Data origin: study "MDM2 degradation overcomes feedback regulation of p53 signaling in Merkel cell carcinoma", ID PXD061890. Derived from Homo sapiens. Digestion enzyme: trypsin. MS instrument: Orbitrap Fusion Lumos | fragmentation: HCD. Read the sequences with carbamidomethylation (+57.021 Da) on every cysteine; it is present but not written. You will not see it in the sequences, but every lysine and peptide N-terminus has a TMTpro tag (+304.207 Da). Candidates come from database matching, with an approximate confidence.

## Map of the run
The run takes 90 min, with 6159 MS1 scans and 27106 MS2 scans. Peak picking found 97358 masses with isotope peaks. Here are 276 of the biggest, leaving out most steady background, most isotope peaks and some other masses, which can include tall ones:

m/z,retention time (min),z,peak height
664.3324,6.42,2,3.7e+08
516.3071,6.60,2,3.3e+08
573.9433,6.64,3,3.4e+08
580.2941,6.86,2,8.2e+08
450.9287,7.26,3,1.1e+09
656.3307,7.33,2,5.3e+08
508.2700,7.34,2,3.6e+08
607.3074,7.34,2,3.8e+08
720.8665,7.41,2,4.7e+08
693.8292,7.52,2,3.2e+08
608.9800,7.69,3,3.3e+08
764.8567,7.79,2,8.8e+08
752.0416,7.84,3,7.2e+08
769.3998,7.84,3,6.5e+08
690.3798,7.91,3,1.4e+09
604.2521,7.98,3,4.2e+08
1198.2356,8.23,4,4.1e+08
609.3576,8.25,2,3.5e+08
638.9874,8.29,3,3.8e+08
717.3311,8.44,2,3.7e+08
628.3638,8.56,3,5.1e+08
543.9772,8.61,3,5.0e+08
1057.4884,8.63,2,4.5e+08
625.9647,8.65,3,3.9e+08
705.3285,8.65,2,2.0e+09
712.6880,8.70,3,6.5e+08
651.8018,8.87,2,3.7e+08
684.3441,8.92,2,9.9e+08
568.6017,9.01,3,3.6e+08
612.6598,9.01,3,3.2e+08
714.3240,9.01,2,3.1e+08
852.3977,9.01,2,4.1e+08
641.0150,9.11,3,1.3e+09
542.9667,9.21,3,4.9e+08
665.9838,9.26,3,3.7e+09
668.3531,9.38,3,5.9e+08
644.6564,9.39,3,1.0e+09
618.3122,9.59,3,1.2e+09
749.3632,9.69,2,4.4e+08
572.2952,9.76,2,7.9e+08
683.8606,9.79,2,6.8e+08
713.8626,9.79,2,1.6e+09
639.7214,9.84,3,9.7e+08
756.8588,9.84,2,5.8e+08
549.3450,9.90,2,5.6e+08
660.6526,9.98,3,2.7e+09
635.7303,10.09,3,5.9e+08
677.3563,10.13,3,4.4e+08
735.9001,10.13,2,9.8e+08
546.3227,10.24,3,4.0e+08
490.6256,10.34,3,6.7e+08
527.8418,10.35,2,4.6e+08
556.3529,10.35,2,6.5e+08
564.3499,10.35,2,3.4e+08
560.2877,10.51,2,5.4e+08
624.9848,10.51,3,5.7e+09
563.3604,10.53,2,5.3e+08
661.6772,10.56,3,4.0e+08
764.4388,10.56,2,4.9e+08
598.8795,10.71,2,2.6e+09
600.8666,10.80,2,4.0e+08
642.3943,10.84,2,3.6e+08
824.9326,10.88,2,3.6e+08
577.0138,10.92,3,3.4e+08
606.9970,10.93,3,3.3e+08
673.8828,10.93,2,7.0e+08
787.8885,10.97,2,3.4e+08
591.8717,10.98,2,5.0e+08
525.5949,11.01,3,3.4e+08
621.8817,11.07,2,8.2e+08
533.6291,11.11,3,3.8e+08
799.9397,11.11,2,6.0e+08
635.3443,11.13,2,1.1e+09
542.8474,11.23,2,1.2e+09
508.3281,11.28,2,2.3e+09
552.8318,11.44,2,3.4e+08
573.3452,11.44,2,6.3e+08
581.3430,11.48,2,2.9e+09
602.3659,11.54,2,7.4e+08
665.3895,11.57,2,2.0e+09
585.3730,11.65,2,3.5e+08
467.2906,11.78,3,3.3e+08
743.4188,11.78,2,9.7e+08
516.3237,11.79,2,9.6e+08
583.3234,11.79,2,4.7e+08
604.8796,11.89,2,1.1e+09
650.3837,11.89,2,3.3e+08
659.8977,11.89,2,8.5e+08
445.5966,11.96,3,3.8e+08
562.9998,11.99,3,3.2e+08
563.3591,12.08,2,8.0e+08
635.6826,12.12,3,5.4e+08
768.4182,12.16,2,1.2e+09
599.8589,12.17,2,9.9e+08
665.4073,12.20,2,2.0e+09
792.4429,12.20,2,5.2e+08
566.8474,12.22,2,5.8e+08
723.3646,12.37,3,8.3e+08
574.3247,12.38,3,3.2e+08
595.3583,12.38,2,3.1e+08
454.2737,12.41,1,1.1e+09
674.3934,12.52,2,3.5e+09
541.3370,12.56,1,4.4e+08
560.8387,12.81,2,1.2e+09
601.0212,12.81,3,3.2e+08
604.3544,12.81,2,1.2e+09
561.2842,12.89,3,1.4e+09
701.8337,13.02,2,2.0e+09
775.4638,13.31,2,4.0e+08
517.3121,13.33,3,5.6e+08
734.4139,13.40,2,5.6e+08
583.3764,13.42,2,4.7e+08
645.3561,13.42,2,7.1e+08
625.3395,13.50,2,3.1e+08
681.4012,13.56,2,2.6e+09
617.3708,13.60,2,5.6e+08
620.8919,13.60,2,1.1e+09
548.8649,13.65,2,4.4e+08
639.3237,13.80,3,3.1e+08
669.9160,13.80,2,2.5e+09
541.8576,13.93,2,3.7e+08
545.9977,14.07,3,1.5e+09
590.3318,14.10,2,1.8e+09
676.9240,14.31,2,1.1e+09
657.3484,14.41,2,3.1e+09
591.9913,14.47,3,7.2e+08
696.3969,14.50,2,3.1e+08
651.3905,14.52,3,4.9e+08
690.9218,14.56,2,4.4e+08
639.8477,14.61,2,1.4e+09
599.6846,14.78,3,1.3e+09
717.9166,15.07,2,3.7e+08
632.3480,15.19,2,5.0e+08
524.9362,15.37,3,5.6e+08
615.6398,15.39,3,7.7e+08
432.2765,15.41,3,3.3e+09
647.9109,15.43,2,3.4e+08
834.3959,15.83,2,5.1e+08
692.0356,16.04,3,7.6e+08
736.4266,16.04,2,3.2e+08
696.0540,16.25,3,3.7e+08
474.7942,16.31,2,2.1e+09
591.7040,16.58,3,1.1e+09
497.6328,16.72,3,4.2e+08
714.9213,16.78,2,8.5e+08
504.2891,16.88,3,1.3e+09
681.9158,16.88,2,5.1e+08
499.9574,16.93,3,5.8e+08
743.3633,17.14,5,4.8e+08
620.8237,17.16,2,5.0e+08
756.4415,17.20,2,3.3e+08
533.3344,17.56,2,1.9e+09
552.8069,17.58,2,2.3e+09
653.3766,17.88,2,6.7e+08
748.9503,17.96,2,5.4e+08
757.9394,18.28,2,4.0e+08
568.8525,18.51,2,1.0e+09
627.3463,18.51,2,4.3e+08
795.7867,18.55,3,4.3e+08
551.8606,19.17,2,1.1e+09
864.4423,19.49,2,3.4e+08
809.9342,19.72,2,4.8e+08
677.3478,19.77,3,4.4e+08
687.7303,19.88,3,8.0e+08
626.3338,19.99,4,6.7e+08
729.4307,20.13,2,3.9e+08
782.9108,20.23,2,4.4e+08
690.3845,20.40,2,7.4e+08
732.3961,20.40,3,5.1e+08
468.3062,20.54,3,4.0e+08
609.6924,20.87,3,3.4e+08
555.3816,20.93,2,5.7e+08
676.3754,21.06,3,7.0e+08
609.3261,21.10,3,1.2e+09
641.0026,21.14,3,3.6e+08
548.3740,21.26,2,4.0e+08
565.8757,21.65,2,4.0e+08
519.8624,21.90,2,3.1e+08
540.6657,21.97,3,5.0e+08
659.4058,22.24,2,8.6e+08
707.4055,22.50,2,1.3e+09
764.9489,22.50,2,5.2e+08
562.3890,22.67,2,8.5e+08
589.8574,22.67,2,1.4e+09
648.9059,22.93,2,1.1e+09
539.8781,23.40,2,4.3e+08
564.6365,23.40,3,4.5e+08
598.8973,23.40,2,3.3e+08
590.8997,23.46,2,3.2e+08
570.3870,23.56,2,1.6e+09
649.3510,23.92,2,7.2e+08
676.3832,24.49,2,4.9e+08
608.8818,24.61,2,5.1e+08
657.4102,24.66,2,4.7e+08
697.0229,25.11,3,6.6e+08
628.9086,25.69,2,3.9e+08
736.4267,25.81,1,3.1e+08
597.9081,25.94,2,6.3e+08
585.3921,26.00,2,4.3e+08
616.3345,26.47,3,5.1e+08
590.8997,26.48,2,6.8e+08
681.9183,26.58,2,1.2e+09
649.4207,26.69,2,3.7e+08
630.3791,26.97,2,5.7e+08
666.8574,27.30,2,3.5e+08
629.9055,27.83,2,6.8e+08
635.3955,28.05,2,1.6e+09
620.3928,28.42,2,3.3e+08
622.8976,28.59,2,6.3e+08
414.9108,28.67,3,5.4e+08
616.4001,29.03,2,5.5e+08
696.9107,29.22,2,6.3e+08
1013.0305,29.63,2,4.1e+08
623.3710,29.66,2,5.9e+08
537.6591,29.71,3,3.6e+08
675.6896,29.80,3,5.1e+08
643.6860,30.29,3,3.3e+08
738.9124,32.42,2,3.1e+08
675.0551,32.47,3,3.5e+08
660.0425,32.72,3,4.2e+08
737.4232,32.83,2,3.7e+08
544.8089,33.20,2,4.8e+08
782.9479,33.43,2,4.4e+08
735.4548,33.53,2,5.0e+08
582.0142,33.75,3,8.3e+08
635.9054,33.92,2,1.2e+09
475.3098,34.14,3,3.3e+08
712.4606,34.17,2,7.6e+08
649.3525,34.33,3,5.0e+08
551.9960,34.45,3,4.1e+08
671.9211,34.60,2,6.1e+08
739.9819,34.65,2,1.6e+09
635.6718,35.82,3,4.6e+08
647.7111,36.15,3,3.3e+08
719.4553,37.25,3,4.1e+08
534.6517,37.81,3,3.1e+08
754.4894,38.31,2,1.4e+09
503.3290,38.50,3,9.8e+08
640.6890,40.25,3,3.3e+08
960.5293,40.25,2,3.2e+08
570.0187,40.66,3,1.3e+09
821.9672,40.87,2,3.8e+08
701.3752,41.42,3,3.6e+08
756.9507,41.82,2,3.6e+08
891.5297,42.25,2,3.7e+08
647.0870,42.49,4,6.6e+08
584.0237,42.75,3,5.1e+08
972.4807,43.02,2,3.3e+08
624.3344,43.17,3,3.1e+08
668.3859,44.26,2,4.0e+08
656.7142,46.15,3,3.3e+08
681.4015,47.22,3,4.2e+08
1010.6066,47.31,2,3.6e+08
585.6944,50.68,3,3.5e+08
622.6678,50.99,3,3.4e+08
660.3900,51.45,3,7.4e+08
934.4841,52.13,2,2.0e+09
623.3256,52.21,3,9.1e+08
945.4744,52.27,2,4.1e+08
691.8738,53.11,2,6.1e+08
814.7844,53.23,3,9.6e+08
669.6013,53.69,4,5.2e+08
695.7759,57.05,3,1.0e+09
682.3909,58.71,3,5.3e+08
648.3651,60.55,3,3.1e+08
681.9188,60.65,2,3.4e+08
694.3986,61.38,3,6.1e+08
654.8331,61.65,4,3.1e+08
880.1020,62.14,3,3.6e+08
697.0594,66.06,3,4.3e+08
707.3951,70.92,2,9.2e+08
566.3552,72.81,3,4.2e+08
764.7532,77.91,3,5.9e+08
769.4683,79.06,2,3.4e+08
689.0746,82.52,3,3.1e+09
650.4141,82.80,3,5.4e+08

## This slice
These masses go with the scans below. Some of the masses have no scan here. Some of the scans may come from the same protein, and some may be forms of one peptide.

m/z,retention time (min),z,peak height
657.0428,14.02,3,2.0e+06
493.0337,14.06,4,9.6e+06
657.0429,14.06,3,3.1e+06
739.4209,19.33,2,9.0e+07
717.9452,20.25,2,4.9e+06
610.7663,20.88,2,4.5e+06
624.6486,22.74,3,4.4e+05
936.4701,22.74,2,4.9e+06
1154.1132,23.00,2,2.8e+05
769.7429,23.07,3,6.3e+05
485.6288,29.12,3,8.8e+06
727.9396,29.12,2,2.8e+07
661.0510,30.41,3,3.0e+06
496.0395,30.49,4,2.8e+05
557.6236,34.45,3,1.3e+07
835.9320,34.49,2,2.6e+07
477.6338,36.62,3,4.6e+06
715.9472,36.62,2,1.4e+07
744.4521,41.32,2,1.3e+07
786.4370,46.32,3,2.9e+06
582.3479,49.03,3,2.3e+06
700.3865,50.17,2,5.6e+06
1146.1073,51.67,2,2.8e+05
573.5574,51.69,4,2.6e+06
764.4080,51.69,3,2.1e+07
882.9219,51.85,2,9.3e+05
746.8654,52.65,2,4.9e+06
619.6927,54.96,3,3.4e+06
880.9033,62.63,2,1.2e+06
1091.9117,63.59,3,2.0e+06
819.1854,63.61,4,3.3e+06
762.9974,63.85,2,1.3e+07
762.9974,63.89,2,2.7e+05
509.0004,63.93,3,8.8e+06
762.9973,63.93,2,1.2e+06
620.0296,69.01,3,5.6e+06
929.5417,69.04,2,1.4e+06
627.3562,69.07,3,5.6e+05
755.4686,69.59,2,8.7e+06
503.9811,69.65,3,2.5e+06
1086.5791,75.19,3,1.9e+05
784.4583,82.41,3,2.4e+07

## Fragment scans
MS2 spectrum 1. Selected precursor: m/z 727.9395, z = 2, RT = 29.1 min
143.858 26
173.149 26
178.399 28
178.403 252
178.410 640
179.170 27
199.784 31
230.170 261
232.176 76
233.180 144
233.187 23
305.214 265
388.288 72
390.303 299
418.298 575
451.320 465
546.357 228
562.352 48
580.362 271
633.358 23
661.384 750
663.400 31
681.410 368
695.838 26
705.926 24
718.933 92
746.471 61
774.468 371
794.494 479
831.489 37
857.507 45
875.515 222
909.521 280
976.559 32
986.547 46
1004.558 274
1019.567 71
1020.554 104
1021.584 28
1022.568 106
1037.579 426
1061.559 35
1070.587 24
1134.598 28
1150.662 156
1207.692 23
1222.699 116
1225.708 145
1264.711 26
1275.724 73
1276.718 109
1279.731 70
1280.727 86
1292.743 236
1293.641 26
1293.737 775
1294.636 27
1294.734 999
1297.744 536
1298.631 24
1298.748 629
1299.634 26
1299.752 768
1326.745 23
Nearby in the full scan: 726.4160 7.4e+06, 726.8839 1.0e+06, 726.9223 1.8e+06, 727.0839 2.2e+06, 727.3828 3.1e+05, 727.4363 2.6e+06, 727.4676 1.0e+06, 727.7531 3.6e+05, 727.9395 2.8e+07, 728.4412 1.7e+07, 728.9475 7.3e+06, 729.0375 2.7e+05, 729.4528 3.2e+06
Peptide: IQDLTEK
Chance of being right: 99%
Runners-up: none close
Peak labels:
  305.21 tag ion
  390.30 a1+
  418.30 b1+
  451.32 y1+
  546.36 b2+
  562.35 y2-H2O+
  580.36 y2+
  661.38 b3+
  663.40 y3-H2O+
  681.41 y3+
  718.93 precursor-H2O++
  746.47 a4+
  774.47 b4+
  794.49 y4+
  857.51 b5-H2O+
  875.52 b5+
  909.52 y5+
  976.56 a6+
  986.55 b6-H2O+
  1004.56 b6+
  1019.57 y6-H2O+
  1020.55 y6-NH3+
  1037.58 y6+

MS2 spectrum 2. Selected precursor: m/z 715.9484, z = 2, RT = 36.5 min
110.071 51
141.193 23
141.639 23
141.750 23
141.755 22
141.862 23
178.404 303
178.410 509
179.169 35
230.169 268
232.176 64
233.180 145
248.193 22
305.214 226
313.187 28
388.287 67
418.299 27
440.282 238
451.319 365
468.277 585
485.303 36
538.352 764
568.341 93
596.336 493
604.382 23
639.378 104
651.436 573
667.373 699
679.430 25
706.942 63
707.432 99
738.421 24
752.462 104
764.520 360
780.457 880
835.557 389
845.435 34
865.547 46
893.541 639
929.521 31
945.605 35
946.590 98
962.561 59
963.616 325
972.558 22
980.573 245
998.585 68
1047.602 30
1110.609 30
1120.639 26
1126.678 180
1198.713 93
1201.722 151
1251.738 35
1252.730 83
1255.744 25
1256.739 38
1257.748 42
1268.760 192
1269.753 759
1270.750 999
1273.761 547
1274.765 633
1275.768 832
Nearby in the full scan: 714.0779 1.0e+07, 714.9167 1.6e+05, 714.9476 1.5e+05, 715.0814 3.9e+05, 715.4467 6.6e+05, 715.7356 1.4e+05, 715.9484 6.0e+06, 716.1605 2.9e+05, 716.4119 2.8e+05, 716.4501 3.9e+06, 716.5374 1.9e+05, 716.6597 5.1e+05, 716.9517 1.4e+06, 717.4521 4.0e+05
Peptide: YQALLSK
Chance of being right: 99%
Runners-up: none close
Peak labels:
  305.21 tag ion
  313.19 QAL internal
  440.28 a1+
  451.32 y1+
  468.28 b1+
  538.35 y2+
  568.34 a2+
  596.34 b2+
  639.38 a3+
  651.44 y3+
  667.37 b3+
  706.94 precursor-H2O++
  707.43 precursor-NH3++
  752.46 a4+
  764.52 y4+
  780.46 b4+
  835.56 y5+
  865.55 a5+
  893.54 b5+
  945.61 y6-H2O+
  946.59 y6-NH3+
  962.56 b6-H2O+
  963.62 y6+
  980.57 b6+

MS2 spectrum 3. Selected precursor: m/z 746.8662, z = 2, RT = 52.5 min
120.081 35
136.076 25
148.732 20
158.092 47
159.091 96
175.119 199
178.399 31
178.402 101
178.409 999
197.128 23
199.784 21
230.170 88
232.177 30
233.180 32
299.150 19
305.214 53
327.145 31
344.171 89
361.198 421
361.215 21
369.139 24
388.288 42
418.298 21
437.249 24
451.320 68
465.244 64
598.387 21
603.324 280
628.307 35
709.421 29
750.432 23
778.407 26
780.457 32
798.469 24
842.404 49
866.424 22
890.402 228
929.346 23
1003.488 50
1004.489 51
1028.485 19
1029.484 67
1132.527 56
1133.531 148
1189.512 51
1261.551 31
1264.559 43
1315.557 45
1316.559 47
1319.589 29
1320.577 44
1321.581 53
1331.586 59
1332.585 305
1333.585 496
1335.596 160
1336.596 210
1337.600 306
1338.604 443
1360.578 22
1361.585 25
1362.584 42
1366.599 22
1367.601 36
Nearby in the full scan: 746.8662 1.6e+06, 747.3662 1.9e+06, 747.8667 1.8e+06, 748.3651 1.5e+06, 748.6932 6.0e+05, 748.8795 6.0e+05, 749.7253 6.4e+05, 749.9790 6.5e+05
Peptide: CYFDIEWR
Chance of being right: 99%
Runners-up: none close
Peak labels:
  120.08 immonium F
  136.08 immonium Y
  158.09 y1-NH3+
  159.09 immonium W
  175.12 y1+
  305.21 tag ion
  344.17 y2-NH3+
  361.20 y2+
  437.25 a1+
  465.24 b1+
  603.32 y4+
  628.31 b2+
  890.40 b4+
  1003.49 b5+
  1004.49 b5+ 13C
  1028.49 y7+
  1132.53 b6+

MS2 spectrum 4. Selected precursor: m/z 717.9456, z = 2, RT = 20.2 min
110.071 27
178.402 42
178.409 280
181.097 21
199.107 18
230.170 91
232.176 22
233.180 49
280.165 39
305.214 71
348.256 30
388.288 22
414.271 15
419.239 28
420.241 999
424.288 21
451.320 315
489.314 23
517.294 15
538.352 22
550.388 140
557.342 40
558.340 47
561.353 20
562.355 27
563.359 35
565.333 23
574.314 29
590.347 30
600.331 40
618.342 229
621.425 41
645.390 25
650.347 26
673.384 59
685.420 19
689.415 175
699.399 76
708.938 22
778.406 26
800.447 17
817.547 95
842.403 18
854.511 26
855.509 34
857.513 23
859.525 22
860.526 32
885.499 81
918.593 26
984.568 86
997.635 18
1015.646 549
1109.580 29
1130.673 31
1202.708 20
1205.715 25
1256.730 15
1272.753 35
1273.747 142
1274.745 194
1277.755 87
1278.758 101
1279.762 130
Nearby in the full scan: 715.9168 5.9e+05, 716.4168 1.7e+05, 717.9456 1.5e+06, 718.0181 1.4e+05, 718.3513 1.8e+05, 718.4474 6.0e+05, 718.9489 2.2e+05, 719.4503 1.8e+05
Peptide: DPTVPAVK
Chance of being right: 99%
Runners-up: none close
Peak labels:
  181.10 PT-H2O internal
  199.11 PT internal
  305.21 tag ion
  420.24 b1+
  451.32 y1+
  517.29 b2+
  550.39 y2+
  565.33 PTVPAV internal
  590.35 a3+
  600.33 b3-H2O+
  618.34 b3+
  621.43 y3+
  699.40 b4-H2O+
  708.94 precursor-H2O++
  817.55 y5+
  885.50 b6+
  918.59 y6+
  984.57 b7+
  997.64 y7-H2O+
  1015.65 y7+

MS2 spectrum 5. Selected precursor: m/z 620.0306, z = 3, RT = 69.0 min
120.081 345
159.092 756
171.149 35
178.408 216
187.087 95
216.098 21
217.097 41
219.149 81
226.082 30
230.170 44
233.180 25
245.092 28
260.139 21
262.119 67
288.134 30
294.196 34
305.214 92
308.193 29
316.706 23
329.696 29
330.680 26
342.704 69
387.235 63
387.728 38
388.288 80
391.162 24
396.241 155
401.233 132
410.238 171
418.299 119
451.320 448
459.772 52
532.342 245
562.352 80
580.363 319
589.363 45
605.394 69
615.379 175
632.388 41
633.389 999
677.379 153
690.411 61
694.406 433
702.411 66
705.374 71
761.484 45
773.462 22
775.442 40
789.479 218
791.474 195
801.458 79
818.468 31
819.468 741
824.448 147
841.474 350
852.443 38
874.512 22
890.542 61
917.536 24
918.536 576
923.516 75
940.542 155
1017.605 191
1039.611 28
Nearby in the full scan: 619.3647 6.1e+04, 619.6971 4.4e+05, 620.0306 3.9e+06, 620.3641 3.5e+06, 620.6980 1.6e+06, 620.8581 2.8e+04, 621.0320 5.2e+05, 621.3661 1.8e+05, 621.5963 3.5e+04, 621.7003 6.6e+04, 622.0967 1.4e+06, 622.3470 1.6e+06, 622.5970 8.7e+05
Peptide: LNTWVVFNEK
Chance of being right: 99%
Runners-up: none close
Peak labels:
  120.08 immonium F
  159.09 immonium W
  216.10 NT internal
  260.14 TW-CO internal
  262.12 FN internal
  288.13 TW internal
  305.21 tag ion
  391.16 FNE internal
  418.30 b1+
  451.32 y1+
  532.34 b2+
  562.35 y2-H2O+
  580.36 y2+
  605.39 a3+
  615.38 b3-H2O+
  633.39 b3+
  677.38 y3-NH3+
  694.41 y3+
  791.47 a4+
  801.46 b4-H2O+
  819.47 b4+
  824.45 y4-NH3+
  841.47 y4+
  890.54 a5+
  918.54 b5+
  923.52 y5-NH3+
  940.54 y5+
  1017.61 b6+
  1039.61 y6+

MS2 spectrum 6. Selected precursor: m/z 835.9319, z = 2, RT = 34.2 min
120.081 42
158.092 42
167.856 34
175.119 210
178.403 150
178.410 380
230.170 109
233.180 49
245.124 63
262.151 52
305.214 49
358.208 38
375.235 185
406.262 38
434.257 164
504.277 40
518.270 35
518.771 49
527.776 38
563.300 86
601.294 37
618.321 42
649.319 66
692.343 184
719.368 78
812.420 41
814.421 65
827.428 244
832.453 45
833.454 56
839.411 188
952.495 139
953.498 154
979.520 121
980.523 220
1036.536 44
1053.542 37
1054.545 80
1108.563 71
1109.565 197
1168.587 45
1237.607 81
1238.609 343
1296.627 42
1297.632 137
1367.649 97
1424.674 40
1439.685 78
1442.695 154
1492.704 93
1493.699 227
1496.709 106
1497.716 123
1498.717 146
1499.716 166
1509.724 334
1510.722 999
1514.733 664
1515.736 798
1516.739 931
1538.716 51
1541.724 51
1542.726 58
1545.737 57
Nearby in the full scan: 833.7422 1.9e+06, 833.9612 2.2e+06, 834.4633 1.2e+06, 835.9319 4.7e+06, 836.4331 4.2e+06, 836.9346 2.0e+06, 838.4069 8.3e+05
Peptide: EEEFLTNELSR
Chance of being right: 99%
Runners-up: none close
Peak labels:
  120.08 immonium F
  158.09 y1-NH3+
  175.12 y1+
  245.12 y2-NH3+
  262.15 y2+
  305.21 tag ion
  358.21 y3-NH3+
  375.24 y3+
  406.26 a1+
  434.26 b1+
  504.28 y4+
  563.30 b2+
  601.29 y5-NH3+
  618.32 y5+
  692.34 b3+
  719.37 y6+
  832.45 y7+
  839.41 b4+
  952.50 b5+
  953.50 b5+ 13C
  979.52 y8+
  1053.54 b6+
  1108.56 y9+
  1237.61 y10+
  1296.63 b8+

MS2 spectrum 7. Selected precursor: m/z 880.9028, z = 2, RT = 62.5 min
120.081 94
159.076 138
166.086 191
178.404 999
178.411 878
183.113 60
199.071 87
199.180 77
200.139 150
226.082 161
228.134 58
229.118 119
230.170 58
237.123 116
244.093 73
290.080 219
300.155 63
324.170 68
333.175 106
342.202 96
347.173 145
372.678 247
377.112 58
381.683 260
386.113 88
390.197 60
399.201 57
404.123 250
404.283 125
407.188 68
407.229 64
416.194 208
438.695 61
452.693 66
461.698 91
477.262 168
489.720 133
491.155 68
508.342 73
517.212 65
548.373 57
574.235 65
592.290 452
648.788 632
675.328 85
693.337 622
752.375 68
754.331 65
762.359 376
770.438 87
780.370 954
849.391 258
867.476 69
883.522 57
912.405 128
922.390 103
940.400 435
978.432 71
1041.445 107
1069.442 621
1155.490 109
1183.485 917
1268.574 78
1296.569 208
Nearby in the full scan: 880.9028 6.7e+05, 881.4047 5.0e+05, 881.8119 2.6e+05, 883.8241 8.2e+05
Peptide: GDDTSCENLLDAF
Chance of being right: 99%
Runners-up: none close
Peak labels:
  120.08 immonium F
  166.09 y1+
  200.14 NL-CO internal
  226.08 EN-H2O internal
  228.13 NL internal
  229.12 LD internal
  237.12 y2+
  244.09 EN internal
  290.08 CE internal
  300.16 LDA internal
  342.20 LLD internal
  377.11 SCE internal
  386.11 CEN-H2O internal
  404.12 CEN internal
  477.26 b2+
  491.16 SCEN internal
  592.29 b3+
  675.33 b4-H2O+
  693.34 b4+
  752.38 a5+
  762.36 b5-H2O+
  780.37 b5+
  912.41 a6+
  922.39 b6-H2O+
  940.40 b6+
  1041.45 a7+
  1069.44 b7+
  1155.49 a8+
  1183.49 b8+
  1268.57 a9+
  1296.57 b9+

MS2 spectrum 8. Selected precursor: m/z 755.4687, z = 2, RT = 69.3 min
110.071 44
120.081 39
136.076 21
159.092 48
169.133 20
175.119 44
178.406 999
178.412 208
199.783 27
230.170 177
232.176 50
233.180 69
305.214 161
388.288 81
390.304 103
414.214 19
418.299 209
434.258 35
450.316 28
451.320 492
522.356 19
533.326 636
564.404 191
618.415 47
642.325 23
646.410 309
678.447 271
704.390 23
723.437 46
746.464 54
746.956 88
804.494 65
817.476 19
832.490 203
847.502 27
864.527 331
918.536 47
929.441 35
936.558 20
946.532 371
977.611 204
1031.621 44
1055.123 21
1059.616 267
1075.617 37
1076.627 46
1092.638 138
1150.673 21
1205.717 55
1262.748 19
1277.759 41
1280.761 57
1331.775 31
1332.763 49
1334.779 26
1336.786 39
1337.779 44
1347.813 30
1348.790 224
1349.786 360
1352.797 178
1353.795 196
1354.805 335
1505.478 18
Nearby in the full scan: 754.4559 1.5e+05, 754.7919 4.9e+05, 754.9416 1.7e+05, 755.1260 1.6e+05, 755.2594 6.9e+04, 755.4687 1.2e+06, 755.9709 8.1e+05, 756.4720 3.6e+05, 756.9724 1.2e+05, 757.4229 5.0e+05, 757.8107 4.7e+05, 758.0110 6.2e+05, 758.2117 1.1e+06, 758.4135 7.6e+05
Peptide: LDIWNIK
Chance of being right: 99%
Runners-up: none close
Peak labels:
  159.09 immonium W
  305.21 tag ion
  390.30 a1+
  414.21 IWN internal
  418.30 b1+
  451.32 y1+
  533.33 b2+
  564.40 y2+
  618.42 a3+
  646.41 b3+
  678.45 y3+
  746.46 precursor-H2O++
  746.96 precursor-NH3++
  804.49 a4+
  832.49 b4+
  847.50 y4-NH3+
  864.53 y4+
  918.54 a5+
  946.53 b5+
  977.61 y5+
  1031.62 a6+
  1059.62 b6+
  1075.62 y6-NH3+
  1076.63 y6-NH3+ 13C
  1092.64 y6+

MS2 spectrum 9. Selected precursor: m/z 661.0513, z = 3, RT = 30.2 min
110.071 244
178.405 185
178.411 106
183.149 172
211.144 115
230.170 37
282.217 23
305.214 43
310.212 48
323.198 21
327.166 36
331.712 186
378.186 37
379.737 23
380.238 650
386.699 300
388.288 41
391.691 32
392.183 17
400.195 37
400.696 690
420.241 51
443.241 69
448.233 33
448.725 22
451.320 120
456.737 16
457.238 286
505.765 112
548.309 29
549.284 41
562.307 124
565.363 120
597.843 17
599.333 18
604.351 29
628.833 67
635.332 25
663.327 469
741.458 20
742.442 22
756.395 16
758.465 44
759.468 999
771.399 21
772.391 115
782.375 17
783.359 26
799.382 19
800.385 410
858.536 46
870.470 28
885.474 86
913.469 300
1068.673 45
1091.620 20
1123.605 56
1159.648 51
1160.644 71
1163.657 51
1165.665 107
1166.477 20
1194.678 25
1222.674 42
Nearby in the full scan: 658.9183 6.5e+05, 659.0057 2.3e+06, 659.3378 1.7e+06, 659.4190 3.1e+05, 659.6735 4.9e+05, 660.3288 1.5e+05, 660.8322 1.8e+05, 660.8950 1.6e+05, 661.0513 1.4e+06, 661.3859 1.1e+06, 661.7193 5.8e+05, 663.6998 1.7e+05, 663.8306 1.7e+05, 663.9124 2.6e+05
Peptide: DENHLPLVPPNK
Chance of being right: 99%
Runners-up: none close
Peak labels:
  110.07 immonium H
  183.15 LP-CO internal
  211.14 LP internal
  305.21 tag ion
  310.21 PLV internal
  323.20 y3-NH3++
  331.71 y3++
  380.24 y4++
  391.69 b4-H2O++
  392.18 b4-NH3++
  400.70 b4++
  420.24 b1+
  448.23 b5-H2O++
  448.73 b5-NH3++
  451.32 y1+
  457.24 b5++
  505.77 b6++
  549.28 b2+
  562.31 b7++
  565.36 y2+
  635.33 a3+
  663.33 b3+
  741.46 y4-H2O+
  742.44 y4-NH3+
  759.47 y4+
  772.39 a4+
  782.38 b4-H2O+
  783.36 b4-NH3+
  800.39 b4+
  858.54 y5+
  885.47 a5+
  913.47 b5+
  1068.67 y7+
  1123.61 b7+
  1194.68 a8+
  1222.67 b8+

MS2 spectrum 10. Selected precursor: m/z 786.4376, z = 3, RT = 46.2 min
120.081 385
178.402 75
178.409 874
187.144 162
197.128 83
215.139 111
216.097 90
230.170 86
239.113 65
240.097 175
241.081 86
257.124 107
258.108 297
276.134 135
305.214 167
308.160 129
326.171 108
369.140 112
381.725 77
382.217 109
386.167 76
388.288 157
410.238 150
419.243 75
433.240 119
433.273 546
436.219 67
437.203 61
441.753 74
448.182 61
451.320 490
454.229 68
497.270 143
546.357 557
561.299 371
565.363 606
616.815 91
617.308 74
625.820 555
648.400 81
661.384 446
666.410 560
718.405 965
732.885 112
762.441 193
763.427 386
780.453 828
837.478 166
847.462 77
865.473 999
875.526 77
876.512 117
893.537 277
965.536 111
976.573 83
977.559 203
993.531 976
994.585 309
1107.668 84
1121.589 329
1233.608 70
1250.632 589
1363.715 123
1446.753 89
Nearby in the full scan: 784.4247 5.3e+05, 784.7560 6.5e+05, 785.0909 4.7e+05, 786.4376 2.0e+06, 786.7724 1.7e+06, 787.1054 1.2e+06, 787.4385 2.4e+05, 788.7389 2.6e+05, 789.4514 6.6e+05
Peptide: QLN(+0.98)GFQQEITLNTNK
Chance of being right: 99%
Runners-up: none close
Peak labels:
  120.08 immonium F
  187.14 IT-CO internal
  197.13 IT-H2O internal
  215.14 IT internal
  216.10 NT internal
  240.10 QE-H2O internal
  257.12 QQ internal
  258.11 QE internal
  276.13 FQ internal
  305.21 tag ion
  381.73 y4-H2O++
  382.22 y4-NH3++
  386.17 QQE internal
  433.27 b1+
  448.18 N(+0.98)GFQ internal
  451.32 y1+
  546.36 b2+
  565.36 y2+
  648.40 y3-H2O+
  661.38 b3+
  666.41 y3+
  718.41 b4+
  762.44 y4-H2O+
  763.43 y4-NH3+
  780.45 y4+
  837.48 a5+
  847.46 b5-H2O+
  865.47 b5+
  875.53 y5-H2O+
  876.51 y5-NH3+
  893.54 y5+
  965.54 a6+
  976.57 y6-H2O+
  977.56 y6-NH3+
  993.53 b6+
  994.59 y6+
  1107.67 y7+
  1121.59 b7+
  1233.61 b8-NH3+
  1250.63 b8+
  1363.72 b9+
  1446.75 b10-H2O+

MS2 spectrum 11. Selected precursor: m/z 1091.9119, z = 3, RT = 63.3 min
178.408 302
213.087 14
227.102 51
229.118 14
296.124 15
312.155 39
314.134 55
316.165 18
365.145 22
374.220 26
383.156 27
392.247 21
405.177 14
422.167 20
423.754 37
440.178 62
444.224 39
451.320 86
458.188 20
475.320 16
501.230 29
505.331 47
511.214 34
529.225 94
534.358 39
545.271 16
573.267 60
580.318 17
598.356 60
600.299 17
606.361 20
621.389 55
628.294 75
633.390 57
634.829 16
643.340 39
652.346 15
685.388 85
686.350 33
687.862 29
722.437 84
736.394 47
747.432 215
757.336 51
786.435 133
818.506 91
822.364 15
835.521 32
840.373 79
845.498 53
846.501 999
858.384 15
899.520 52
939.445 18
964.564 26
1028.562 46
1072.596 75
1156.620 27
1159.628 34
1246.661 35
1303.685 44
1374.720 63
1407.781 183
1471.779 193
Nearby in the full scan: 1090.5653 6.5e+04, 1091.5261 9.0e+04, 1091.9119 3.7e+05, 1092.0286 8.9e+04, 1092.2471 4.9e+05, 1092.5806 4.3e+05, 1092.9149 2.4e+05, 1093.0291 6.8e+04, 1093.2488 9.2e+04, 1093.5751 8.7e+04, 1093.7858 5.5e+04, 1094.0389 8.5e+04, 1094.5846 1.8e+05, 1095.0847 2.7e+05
Peptide: SIQNVPESSGAVETVPAFQEITSM(+15.99)K
Chance of being right: 99%
Runners-up: none close
Peak labels:
  227.10 PE internal
  229.12 VE internal
  296.12 PES-H2O internal
  314.13 PES internal
  316.17 PAF internal
  392.25 b1+
  405.18 FQE internal
  444.22 PAFQ internal
  451.32 y1+
  458.19 PESSG internal
  505.33 b2+
  529.23 PESSGA internal
  534.36 y2-CH4SO+
  573.27 PAFQE internal
  598.36 y2+
  621.39 y3-CH4SO+
  633.39 b3+
  643.34 y8-H2O++
  652.35 y8++
  685.39 y3+
  686.35 PAFQEI internal
  687.86 y9++
  722.44 y4-CH4SO+
  736.39 y10++
  747.43 b4+
  786.44 y4+
  818.51 a5+
  835.52 y5-CH4SO+
  846.50 b5+
  899.52 y5+
  964.56 y6-CH4SO+
  1028.56 y6+
  1072.60 b7+
  1156.62 y7+
  1159.63 b8+
  1246.66 b9+
  1303.69 b10+
  1374.72 b11+
  1407.78 y10-CH4SO+
  1471.78 y10+

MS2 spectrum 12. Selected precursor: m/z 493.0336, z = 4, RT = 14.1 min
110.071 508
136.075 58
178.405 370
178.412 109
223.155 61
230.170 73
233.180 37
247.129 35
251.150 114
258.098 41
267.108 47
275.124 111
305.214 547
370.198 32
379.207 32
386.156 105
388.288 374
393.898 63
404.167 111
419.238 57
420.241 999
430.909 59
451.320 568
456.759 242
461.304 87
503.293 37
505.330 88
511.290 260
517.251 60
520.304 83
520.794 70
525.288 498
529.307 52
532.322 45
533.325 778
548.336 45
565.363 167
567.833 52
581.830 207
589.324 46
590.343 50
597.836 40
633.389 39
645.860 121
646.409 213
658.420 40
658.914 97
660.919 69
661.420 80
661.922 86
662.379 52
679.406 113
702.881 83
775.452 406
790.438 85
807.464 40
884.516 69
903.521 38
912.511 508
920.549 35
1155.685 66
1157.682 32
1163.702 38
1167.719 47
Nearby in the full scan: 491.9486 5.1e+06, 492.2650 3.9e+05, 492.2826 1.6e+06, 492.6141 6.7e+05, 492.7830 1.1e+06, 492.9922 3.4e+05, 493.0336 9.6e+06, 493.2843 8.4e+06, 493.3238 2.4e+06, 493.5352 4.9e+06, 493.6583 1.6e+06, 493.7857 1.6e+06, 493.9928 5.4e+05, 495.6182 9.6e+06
Peptide: DILEHHLQNNK
Chance of being right: 99%
Runners-up: none close
Peak labels:
  110.07 immonium H
  223.16 HL-CO internal
  247.13 HH-CO internal
  251.15 HL internal
  267.11 EH internal
  275.12 HH internal
  305.21 tag ion
  379.21 HLQ internal
  386.16 EHH-H2O internal
  404.17 EHH internal
  420.24 b1+
  430.91 b8+++
  451.32 y1+
  456.76 b5++
  505.33 a2+
  517.25 LEHH internal
  520.79 y6-NH3++
  525.29 b6++
  529.31 y6++
  533.33 b2+
  548.34 y2-NH3+
  565.36 y2+
  581.83 b7++
  589.32 y7-NH3++
  597.84 y7++
  645.86 b8++
  646.41 b3+
  662.38 y3-NH3+
  679.41 y3+
  702.88 b9++
  775.45 b4+
  790.44 y4-NH3+
  807.46 y4+
  884.52 a5+
  903.52 y5-NH3+
  912.51 b5+
  920.55 y5+

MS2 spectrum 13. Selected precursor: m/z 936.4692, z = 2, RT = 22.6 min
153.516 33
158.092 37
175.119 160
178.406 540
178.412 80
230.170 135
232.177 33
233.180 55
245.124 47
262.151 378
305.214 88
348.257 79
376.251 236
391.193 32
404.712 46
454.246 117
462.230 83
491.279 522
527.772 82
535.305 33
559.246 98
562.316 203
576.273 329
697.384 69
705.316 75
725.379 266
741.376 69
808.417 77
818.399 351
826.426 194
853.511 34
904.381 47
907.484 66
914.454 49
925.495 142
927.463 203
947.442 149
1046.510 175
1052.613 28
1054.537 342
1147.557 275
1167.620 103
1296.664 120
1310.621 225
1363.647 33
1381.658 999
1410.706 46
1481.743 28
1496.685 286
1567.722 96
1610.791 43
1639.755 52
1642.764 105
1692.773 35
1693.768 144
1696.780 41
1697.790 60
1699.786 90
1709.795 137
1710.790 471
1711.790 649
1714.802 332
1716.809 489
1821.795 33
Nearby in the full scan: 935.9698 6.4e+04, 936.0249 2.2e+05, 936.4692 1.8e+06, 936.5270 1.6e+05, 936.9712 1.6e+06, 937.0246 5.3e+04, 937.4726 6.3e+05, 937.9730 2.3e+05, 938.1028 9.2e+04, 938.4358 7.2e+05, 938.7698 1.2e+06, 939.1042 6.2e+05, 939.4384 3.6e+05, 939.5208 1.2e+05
Peptide: ADAYTVELENAESR
Chance of being right: 99%
Runners-up: none close
Peak labels:
  158.09 y1-NH3+
  175.12 y1+
  245.12 y2-NH3+
  262.15 y2+
  305.21 tag ion
  348.26 a1+
  376.25 b1+
  391.19 y3+
  462.23 y4+
  491.28 b2+
  559.25 y5-NH3+
  562.32 b3+
  576.27 y5+
  697.38 a4+
  705.32 y6+
  725.38 b4+
  808.42 b5-H2O+
  818.40 y7+
  826.43 b5+
  907.48 b6-H2O+
  925.50 b6+
  927.46 precursor-H2O++
  947.44 y8+
  1046.51 y9+
  1054.54 b7+
  1147.56 y10+
  1167.62 b8+
  1296.66 b9+
  1310.62 y11+
  1363.65 y12-H2O+
  1381.66 y12+
  1410.71 b10+
  1481.74 b11+
  1496.69 y13+
  1610.79 b12+

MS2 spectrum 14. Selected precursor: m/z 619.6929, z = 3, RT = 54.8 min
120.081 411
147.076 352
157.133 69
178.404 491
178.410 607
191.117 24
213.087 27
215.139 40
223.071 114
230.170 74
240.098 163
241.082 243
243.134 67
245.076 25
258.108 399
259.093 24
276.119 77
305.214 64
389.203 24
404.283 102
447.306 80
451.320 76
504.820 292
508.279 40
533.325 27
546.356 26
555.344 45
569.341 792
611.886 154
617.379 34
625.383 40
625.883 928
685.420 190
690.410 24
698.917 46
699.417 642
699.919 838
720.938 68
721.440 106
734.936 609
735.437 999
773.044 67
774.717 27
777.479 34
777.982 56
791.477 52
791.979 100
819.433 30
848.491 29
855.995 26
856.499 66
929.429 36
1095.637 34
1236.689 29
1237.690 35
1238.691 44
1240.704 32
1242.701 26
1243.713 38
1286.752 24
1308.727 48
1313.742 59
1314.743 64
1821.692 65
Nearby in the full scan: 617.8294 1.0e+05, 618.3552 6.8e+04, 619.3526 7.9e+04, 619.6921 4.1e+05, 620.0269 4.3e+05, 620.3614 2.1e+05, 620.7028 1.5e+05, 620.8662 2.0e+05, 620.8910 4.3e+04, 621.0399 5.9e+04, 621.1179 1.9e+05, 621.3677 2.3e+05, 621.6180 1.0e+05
Peptide: VGKDELFALEQ
Chance of being right: 99%
Runners-up: none close
Peak labels:
  120.08 immonium F
  147.08 y1+
  215.14 EL-CO internal
  243.13 EL internal
  245.08 DE internal
  258.11 y2-H2O+
  259.09 y2-NH3+
  276.12 y2+
  305.21 tag ion
  389.20 y3+
  404.28 b1+
  447.31 b3++
  504.82 b4++
  569.34 b5++
  625.88 b6++
  690.41 b7-H2O++
  699.42 b7++
  699.92 b7++ 13C
  734.94 b8++
  735.44 b8++ 13C
  791.48 b9++
  856.00 b10++

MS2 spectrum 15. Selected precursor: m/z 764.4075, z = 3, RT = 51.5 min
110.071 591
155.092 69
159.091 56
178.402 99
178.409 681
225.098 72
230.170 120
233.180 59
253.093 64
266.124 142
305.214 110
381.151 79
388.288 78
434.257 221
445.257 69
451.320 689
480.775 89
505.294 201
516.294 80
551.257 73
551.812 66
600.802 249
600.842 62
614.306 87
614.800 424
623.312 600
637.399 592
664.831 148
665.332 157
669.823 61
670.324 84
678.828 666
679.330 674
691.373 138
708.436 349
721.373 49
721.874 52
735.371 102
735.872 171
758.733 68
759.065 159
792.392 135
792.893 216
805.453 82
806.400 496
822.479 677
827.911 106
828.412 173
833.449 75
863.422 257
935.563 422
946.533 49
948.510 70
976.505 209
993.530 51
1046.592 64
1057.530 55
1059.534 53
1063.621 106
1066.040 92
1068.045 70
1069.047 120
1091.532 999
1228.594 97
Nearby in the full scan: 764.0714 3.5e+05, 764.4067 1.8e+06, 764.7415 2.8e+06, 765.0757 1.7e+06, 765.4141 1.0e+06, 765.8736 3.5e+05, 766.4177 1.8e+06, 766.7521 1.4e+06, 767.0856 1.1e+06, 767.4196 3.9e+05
Peptide: EAWDGLDHQINAWK
Chance of being right: 99%
Runners-up: none close
Peak labels:
  110.07 immonium H
  159.09 immonium W
  225.10 DH-CO internal
  253.09 DH internal
  266.12 HQ internal
  305.21 tag ion
  381.15 DHQ internal
  434.26 b1+
  451.32 y1+
  505.29 b2+
  600.84 y7++
  614.80 b8++
  637.40 y2+
  669.82 b9-H2O++
  670.32 b9-H2O++ 13C
  678.83 b9++
  679.33 b9++ 13C
  691.37 b3+
  708.44 y3+
  735.37 b10++
  735.87 b10++ 13C
  758.73 precursor-NH3+++
  759.07 precursor-NH3+++ 13C
  792.39 b11++
  792.89 b11++ 13C
  805.45 y4-NH3+
  806.40 b4+
  822.48 y4+
  827.91 b12++
  828.41 b12++ 13C
  863.42 b5+
  935.56 y5+
  948.51 a6+
  976.51 b6+
  1046.59 y6-NH3+
  1063.62 y6+
  1091.53 b7+
  1228.59 b8+

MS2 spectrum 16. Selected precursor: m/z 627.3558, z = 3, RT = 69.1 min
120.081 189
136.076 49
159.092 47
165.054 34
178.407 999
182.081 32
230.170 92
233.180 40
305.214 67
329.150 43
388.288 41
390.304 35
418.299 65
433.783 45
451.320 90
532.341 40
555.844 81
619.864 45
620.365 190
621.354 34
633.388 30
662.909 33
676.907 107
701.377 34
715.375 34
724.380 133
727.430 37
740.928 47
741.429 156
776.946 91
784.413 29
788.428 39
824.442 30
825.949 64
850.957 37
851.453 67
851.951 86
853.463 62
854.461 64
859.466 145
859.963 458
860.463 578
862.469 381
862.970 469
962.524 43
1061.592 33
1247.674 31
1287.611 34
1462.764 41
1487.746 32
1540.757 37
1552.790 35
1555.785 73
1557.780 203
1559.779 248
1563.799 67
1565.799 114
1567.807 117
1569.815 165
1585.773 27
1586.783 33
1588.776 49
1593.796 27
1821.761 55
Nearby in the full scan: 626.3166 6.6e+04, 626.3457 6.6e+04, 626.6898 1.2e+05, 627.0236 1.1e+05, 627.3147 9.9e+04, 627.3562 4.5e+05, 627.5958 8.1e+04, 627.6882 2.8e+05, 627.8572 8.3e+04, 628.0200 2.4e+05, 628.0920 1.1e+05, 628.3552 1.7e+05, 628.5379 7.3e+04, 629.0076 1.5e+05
Peptide: LNTWVVFNEK with a sodium ion in place of a proton (+21.982 Da) (unlocalised)
Chance of being right: 40%
Runners-up: other [60%]
Peak labels:
  120.08 immonium F
  159.09 immonium W
  305.21 tag ion
  390.30 a1+
  418.30 b1+
  451.32 y1+
  532.34 b2+
  621.35 precursor-H2O+++
  633.39 b3+
  962.52 y5+
  1061.59 y6+
  1247.67 y7+
  1462.76 y9+

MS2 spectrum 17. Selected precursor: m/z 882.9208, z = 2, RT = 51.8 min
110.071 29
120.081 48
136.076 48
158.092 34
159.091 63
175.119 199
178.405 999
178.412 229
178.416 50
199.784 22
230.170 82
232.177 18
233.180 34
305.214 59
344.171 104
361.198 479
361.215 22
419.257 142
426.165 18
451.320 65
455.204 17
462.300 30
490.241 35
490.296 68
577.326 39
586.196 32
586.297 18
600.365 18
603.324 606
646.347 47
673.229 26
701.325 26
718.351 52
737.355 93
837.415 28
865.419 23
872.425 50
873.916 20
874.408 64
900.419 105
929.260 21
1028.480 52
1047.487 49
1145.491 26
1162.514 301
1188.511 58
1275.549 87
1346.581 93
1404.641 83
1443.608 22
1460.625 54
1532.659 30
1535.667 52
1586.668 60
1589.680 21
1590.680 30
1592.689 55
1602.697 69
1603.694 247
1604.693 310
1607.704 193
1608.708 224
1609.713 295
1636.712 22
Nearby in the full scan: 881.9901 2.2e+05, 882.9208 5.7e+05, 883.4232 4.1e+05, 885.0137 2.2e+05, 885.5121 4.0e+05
Against scan 3, the neutral mass is about 272.11 Da heavier. Shared peaks include scan 3's y1+, y2+, y4+ and y7+. Shifted by that mass: that scan's b1+ to 737.36 (b4+ here), b2+ to 900.42 (b5+ here), b4+ to 1162.51 (b7+ here), b6+ to 1404.64 (b9+ here).
Peptide: NASCYFDIEWR
Chance of being right: 99%
Runners-up: none close
Peak labels:
  120.08 immonium F
  136.08 immonium Y
  158.09 y1-NH3+
  159.09 immonium W
  175.12 y1+
  305.21 tag ion
  344.17 y2-NH3+
  361.20 y2+
  419.26 b1+
  426.17 YFD internal
  462.30 a2+
  490.24 y3+
  490.30 b2+
  577.33 b3+
  586.20 CYFD internal
  586.30 y4-NH3+
  603.32 y4+
  701.33 y5-NH3+
  718.35 y5+
  737.36 b4+
  865.42 y6+
  872.43 a5+
  873.92 precursor-H2O++
  874.41 precursor-NH3++
  900.42 b5+
  1028.48 y7+
  1047.49 b6+
  1145.49 b7-NH3+
  1162.51 b7+
  1188.51 y8+
  1275.55 y9+
  1346.58 y10+
  1404.64 b9+

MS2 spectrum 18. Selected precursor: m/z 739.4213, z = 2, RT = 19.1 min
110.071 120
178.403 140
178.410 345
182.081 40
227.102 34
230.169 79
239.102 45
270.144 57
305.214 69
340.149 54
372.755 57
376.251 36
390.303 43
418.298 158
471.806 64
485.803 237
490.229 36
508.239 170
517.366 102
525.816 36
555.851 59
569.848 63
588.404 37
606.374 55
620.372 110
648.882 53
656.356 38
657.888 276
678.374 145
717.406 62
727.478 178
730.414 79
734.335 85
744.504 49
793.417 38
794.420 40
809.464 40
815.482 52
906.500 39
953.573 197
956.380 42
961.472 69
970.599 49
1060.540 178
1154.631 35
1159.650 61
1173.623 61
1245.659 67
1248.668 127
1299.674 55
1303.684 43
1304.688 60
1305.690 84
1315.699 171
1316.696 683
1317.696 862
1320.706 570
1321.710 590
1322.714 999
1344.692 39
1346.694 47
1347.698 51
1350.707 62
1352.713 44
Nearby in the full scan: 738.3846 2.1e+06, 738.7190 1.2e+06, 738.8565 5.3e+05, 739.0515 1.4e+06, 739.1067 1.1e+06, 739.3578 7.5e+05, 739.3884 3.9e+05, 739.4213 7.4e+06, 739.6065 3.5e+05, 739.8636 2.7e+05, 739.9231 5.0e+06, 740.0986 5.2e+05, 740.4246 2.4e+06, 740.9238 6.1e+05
Peptide: LVARPEPATGY
Chance of being right: 99%
Runners-up: none close
Peak labels:
  182.08 y1+
  239.10 y2+
  270.14 PAT internal
  305.21 tag ion
  340.15 y3+
  390.30 a1+
  418.30 b1+
  485.80 b6++
  490.23 y5-H2O+
  508.24 y5+
  517.37 b2+
  525.82 b7-NH3++
  569.85 b8++
  588.40 b3+
  620.37 b9++
  648.88 b10++
  727.48 b4-NH3+
  730.41 precursor-H2O++
  734.34 y7+
  744.50 b4+
  953.57 b6-NH3+
  961.47 y9+
  970.60 b6+
  1060.54 y10+

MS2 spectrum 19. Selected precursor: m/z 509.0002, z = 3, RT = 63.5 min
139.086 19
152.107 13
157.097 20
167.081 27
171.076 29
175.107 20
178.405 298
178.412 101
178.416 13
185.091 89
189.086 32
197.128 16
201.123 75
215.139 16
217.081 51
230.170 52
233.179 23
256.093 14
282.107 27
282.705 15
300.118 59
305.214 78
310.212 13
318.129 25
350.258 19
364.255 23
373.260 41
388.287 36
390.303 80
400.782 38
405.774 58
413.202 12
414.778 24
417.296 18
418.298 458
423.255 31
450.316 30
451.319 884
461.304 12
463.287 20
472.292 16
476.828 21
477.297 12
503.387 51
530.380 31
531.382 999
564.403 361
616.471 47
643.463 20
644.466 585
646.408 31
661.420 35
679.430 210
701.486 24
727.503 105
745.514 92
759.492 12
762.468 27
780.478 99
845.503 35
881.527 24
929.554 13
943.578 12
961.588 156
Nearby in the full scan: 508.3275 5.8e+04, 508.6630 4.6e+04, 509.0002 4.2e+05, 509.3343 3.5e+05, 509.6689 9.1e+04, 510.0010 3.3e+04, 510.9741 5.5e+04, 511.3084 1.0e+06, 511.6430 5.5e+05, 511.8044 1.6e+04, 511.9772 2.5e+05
Peptide: LLLTTDLK
Chance of being right: 99%
Runners-up: none close
Peak labels:
  189.09 TD-CO internal
  197.13 LT-H2O internal
  215.14 LT internal
  217.08 TD internal
  282.71 y2++
  300.12 TTD-H2O internal
  305.21 tag ion
  318.13 TTD internal
  390.30 a1+
  418.30 b1+
  451.32 y1+
  503.39 a2+
  531.38 b2+
  564.40 y2+
  616.47 a3+
  644.47 b3+
  661.42 y3-H2O+
  679.43 y3+
  727.50 b4-H2O+
  745.51 b4+
  762.47 y4-H2O+
  780.48 y4+
  881.53 y5+
  943.58 b6-H2O+
  961.59 b6+

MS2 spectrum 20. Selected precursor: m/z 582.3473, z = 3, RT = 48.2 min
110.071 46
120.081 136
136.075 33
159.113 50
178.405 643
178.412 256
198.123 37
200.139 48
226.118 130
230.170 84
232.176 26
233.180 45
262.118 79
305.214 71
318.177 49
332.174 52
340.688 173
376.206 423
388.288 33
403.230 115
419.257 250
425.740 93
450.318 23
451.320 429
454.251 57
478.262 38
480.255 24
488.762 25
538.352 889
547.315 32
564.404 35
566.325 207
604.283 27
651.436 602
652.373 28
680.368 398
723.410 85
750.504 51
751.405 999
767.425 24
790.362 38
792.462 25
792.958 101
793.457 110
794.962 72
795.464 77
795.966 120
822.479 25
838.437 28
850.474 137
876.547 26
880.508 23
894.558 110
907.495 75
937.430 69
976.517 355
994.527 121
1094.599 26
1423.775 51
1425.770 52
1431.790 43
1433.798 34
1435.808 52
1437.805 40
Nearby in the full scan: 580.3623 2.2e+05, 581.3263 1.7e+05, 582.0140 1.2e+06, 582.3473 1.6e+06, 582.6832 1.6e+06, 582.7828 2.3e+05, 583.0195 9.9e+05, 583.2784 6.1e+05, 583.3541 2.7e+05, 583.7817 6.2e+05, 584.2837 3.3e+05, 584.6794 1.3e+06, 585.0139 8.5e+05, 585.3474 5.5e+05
Peptide: NFNAVGSVLSK isolated at M+1
Chance of being right: 90%
Runners-up: none close
Peak labels:
  120.08 immonium F
  262.12 FN internal
  305.21 tag ion
  419.26 b1+
  451.32 y1+
  538.35 y2+
  566.33 b2+
  651.44 y3+
  652.37 a3+
  680.37 b3+
  723.41 a4+
  750.50 y4+
  751.41 b4+
  822.48 a5+
  850.47 b5+
  876.55 y6-H2O+
  894.56 y6+
  907.50 b6+
  976.52 b7-H2O+
  994.53 b7+

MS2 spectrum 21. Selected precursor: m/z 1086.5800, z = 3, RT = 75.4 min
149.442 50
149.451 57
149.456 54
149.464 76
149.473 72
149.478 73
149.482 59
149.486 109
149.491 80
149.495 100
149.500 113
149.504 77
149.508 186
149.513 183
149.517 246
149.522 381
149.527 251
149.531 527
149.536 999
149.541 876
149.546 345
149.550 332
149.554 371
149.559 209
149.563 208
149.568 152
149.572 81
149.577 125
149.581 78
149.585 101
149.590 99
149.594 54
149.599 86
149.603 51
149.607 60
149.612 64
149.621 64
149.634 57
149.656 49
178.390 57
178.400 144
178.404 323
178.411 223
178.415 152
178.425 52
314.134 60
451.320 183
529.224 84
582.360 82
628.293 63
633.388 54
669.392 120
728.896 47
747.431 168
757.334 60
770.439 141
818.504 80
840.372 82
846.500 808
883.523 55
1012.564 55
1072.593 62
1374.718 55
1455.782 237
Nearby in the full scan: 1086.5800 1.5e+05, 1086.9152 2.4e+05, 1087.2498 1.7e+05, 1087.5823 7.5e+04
Relative to scan 11, this peptide measures about 16.00 Da lighter. Recurring here: scan 11's b3+, b4+, b5+, b7+, b11+ and y1+. Shifted by that mass: scan 11's y2+ to 582.36, y3+ to 669.39, y4+ to 770.44, y5+ to 883.52, y6+ to 1012.56.
Peptide: SIQNVPESSGAVETVPAFQEITSMK
Chance of being right: 99%
Runners-up: none close
Peak labels:
  451.32 y1+
  582.36 y2+
  633.39 b3+
  669.39 y3+
  747.43 b4+
  770.44 y4+
  818.50 a5+
  846.50 b5+
  883.52 y5+
  1012.56 y6+
  1072.59 b7+
  1374.72 b11+
  1455.78 y10+

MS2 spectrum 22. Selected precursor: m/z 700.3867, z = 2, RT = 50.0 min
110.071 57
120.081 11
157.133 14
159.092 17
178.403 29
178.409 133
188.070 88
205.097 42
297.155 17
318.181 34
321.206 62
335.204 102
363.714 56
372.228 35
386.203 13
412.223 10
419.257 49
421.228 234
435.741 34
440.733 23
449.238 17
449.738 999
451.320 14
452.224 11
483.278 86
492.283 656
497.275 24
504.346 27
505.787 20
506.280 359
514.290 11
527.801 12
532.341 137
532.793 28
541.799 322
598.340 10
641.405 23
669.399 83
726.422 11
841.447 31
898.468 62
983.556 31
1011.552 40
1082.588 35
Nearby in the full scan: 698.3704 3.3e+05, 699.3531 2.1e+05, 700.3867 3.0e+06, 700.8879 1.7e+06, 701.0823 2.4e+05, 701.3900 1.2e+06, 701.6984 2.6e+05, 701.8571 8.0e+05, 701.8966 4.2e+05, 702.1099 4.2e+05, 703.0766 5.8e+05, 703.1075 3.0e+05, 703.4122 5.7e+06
Peptide: NLHGDGIALW
Chance of being right: 85%
Runners-up: NLHGDGLAIW [15%]
The sequence fits with Ile and with Leu.
Peak labels for the leading candidate:
  110.07 immonium H
  159.09 immonium W
  205.10 y1+
  318.18 y2+
  412.22 b5-H2O++
  419.26 b1+
  421.23 b5++
  440.73 b6-H2O++
  449.74 b6++
  497.28 b7-H2O++
  504.35 a2+
  506.28 b7++
  532.34 b2+
  532.79 b8-H2O++
  541.80 b8++
  598.34 b9++
  641.41 a3+
  669.40 b3+
  726.42 b4+
  841.45 b5+
  898.47 b6+
  983.56 a7+
  1011.55 b7+
  1082.59 b8+

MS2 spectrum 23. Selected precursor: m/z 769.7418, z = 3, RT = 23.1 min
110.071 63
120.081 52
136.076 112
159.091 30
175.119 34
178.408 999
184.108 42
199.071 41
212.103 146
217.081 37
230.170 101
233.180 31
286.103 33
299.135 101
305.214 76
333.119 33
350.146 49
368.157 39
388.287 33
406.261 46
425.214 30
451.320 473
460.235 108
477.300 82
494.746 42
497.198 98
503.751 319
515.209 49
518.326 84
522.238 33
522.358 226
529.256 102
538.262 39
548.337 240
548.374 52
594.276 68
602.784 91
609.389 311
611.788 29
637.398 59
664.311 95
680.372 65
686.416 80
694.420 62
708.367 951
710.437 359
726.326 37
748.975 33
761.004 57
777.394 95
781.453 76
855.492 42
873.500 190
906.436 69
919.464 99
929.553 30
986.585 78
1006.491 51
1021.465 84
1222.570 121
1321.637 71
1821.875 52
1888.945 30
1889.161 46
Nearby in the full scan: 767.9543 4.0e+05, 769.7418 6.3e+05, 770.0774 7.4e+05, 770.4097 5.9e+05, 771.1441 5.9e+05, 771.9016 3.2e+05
Peptide: TAACPNSSEVLYTSAK
Chance of being right: 99%
Runners-up: none close
Peak labels:
  136.08 immonium Y
  184.11 PN-CO internal
  199.07 SE-H2O internal
  212.10 PN internal
  217.08 SE internal
  299.14 PNS internal
  305.21 tag ion
  406.26 b1+
  451.32 y1+
  477.30 b2+
  515.21 PNSSE internal
  522.36 y2+
  548.34 b3+
  609.39 y3+
  680.37 a4+
  708.37 b4+
  710.44 y4+
  855.49 y5-H2O+
  873.50 y5+
  919.46 b6+
  986.59 y6+
  1006.49 b7+
  1222.57 b9+
  1321.64 b10+

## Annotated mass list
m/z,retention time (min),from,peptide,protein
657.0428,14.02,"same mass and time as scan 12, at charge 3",DILEHHLQNNK,SYNE2
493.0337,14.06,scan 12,DILEHHLQNNK,SYNE2
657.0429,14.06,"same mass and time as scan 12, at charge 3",DILEHHLQNNK,SYNE2
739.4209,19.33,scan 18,LVARPEPATGY,FSCN1
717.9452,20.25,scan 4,DPTVPAVK,SYNE2
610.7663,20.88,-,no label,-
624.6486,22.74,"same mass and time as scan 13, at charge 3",ADAYTVELENAESR,SYNE2
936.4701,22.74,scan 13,ADAYTVELENAESR,SYNE2
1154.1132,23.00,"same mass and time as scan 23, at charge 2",TAACPNSSEVLYTSAK,SYNE2
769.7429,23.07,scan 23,TAACPNSSEVLYTSAK,SYNE2
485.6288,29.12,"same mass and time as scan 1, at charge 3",IQDLTEK,SYNE2
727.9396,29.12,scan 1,IQDLTEK,SYNE2
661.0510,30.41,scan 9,DENHLPLVPPNK,SYNE2
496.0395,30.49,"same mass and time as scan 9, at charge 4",DENHLPLVPPNK,SYNE2
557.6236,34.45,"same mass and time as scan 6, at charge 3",EEEFLTNELSR,CCDC6
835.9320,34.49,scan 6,EEEFLTNELSR,CCDC6
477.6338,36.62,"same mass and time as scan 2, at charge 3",YQALLSK,SYNE2
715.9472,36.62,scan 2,YQALLSK,SYNE2
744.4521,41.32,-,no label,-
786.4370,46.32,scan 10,QLN(+0.98)GFQQEITLNTNK,SYNE2
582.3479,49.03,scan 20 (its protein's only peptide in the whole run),NFNAVGSVLSK isolated at M+1,VPS33A (rests on one peptide)
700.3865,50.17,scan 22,NLHGDGIALW,LMAN2 (or a close relative)
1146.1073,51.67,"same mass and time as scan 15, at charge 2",EAWDGLDHQINAWK,SYNE2
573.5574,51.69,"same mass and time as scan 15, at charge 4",EAWDGLDHQINAWK,SYNE2
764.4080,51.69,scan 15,EAWDGLDHQINAWK,SYNE2
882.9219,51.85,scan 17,NASCYFDIEWR,FSCN1
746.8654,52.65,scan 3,CYFDIEWR,FSCN1
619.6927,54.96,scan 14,VGKDELFALEQ,FSCN1
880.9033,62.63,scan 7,GDDTSCENLLDAF,SYNE2
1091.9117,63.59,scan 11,SIQNVPESSGAVETVPAFQEITSM(+15.99)K,SYNE2
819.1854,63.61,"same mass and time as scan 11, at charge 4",SIQNVPESSGAVETVPAFQEITSM(+15.99)K,SYNE2
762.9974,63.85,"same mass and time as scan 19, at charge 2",LLLTTDLK,SYNE2
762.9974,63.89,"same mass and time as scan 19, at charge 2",LLLTTDLK,SYNE2
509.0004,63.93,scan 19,LLLTTDLK,SYNE2
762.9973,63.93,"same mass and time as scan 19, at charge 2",LLLTTDLK,SYNE2
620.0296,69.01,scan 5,LNTWVVFNEK,SYNE2
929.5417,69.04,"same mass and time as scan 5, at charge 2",LNTWVVFNEK,SYNE2
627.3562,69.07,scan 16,"LNTWVVFNEK and a sodium ion in place of a proton (+21.982 Da), position not fixed by the fragments (only a guess)","SYNE2, if the peptide is right"
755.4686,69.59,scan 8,LDIWNIK,SYNE2
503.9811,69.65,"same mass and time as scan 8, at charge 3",LDIWNIK,SYNE2
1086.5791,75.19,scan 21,SIQNVPESSGAVETVPAFQEITSMK,SYNE2
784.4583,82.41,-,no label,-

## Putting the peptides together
- Scans 1, 2, 4, 5, 7, 8, 9, 10, 11, 12, 13, 15, 19, 21 and 23: 14 peptides of Nesprin-2 (SYNE2, Q8WXH0). These scans cover residues 368-381, 451-462, 502-508, 1124-1134, 1394-1406, 1457-1464, 3048-3054, 3310-3316, 3537-3561, 4675-4688, 5768-5775, 5916-5925, 6158-6173 and 6285-6299 of its 6885 residues. Scan 16 may belong here too.
- Scans 3, 14, 17 and 18: 4 peptides of Fascin (FSCN1, Q16658). These scans cover residues 202-212, 248-258 and 331-341 of its 493 residues.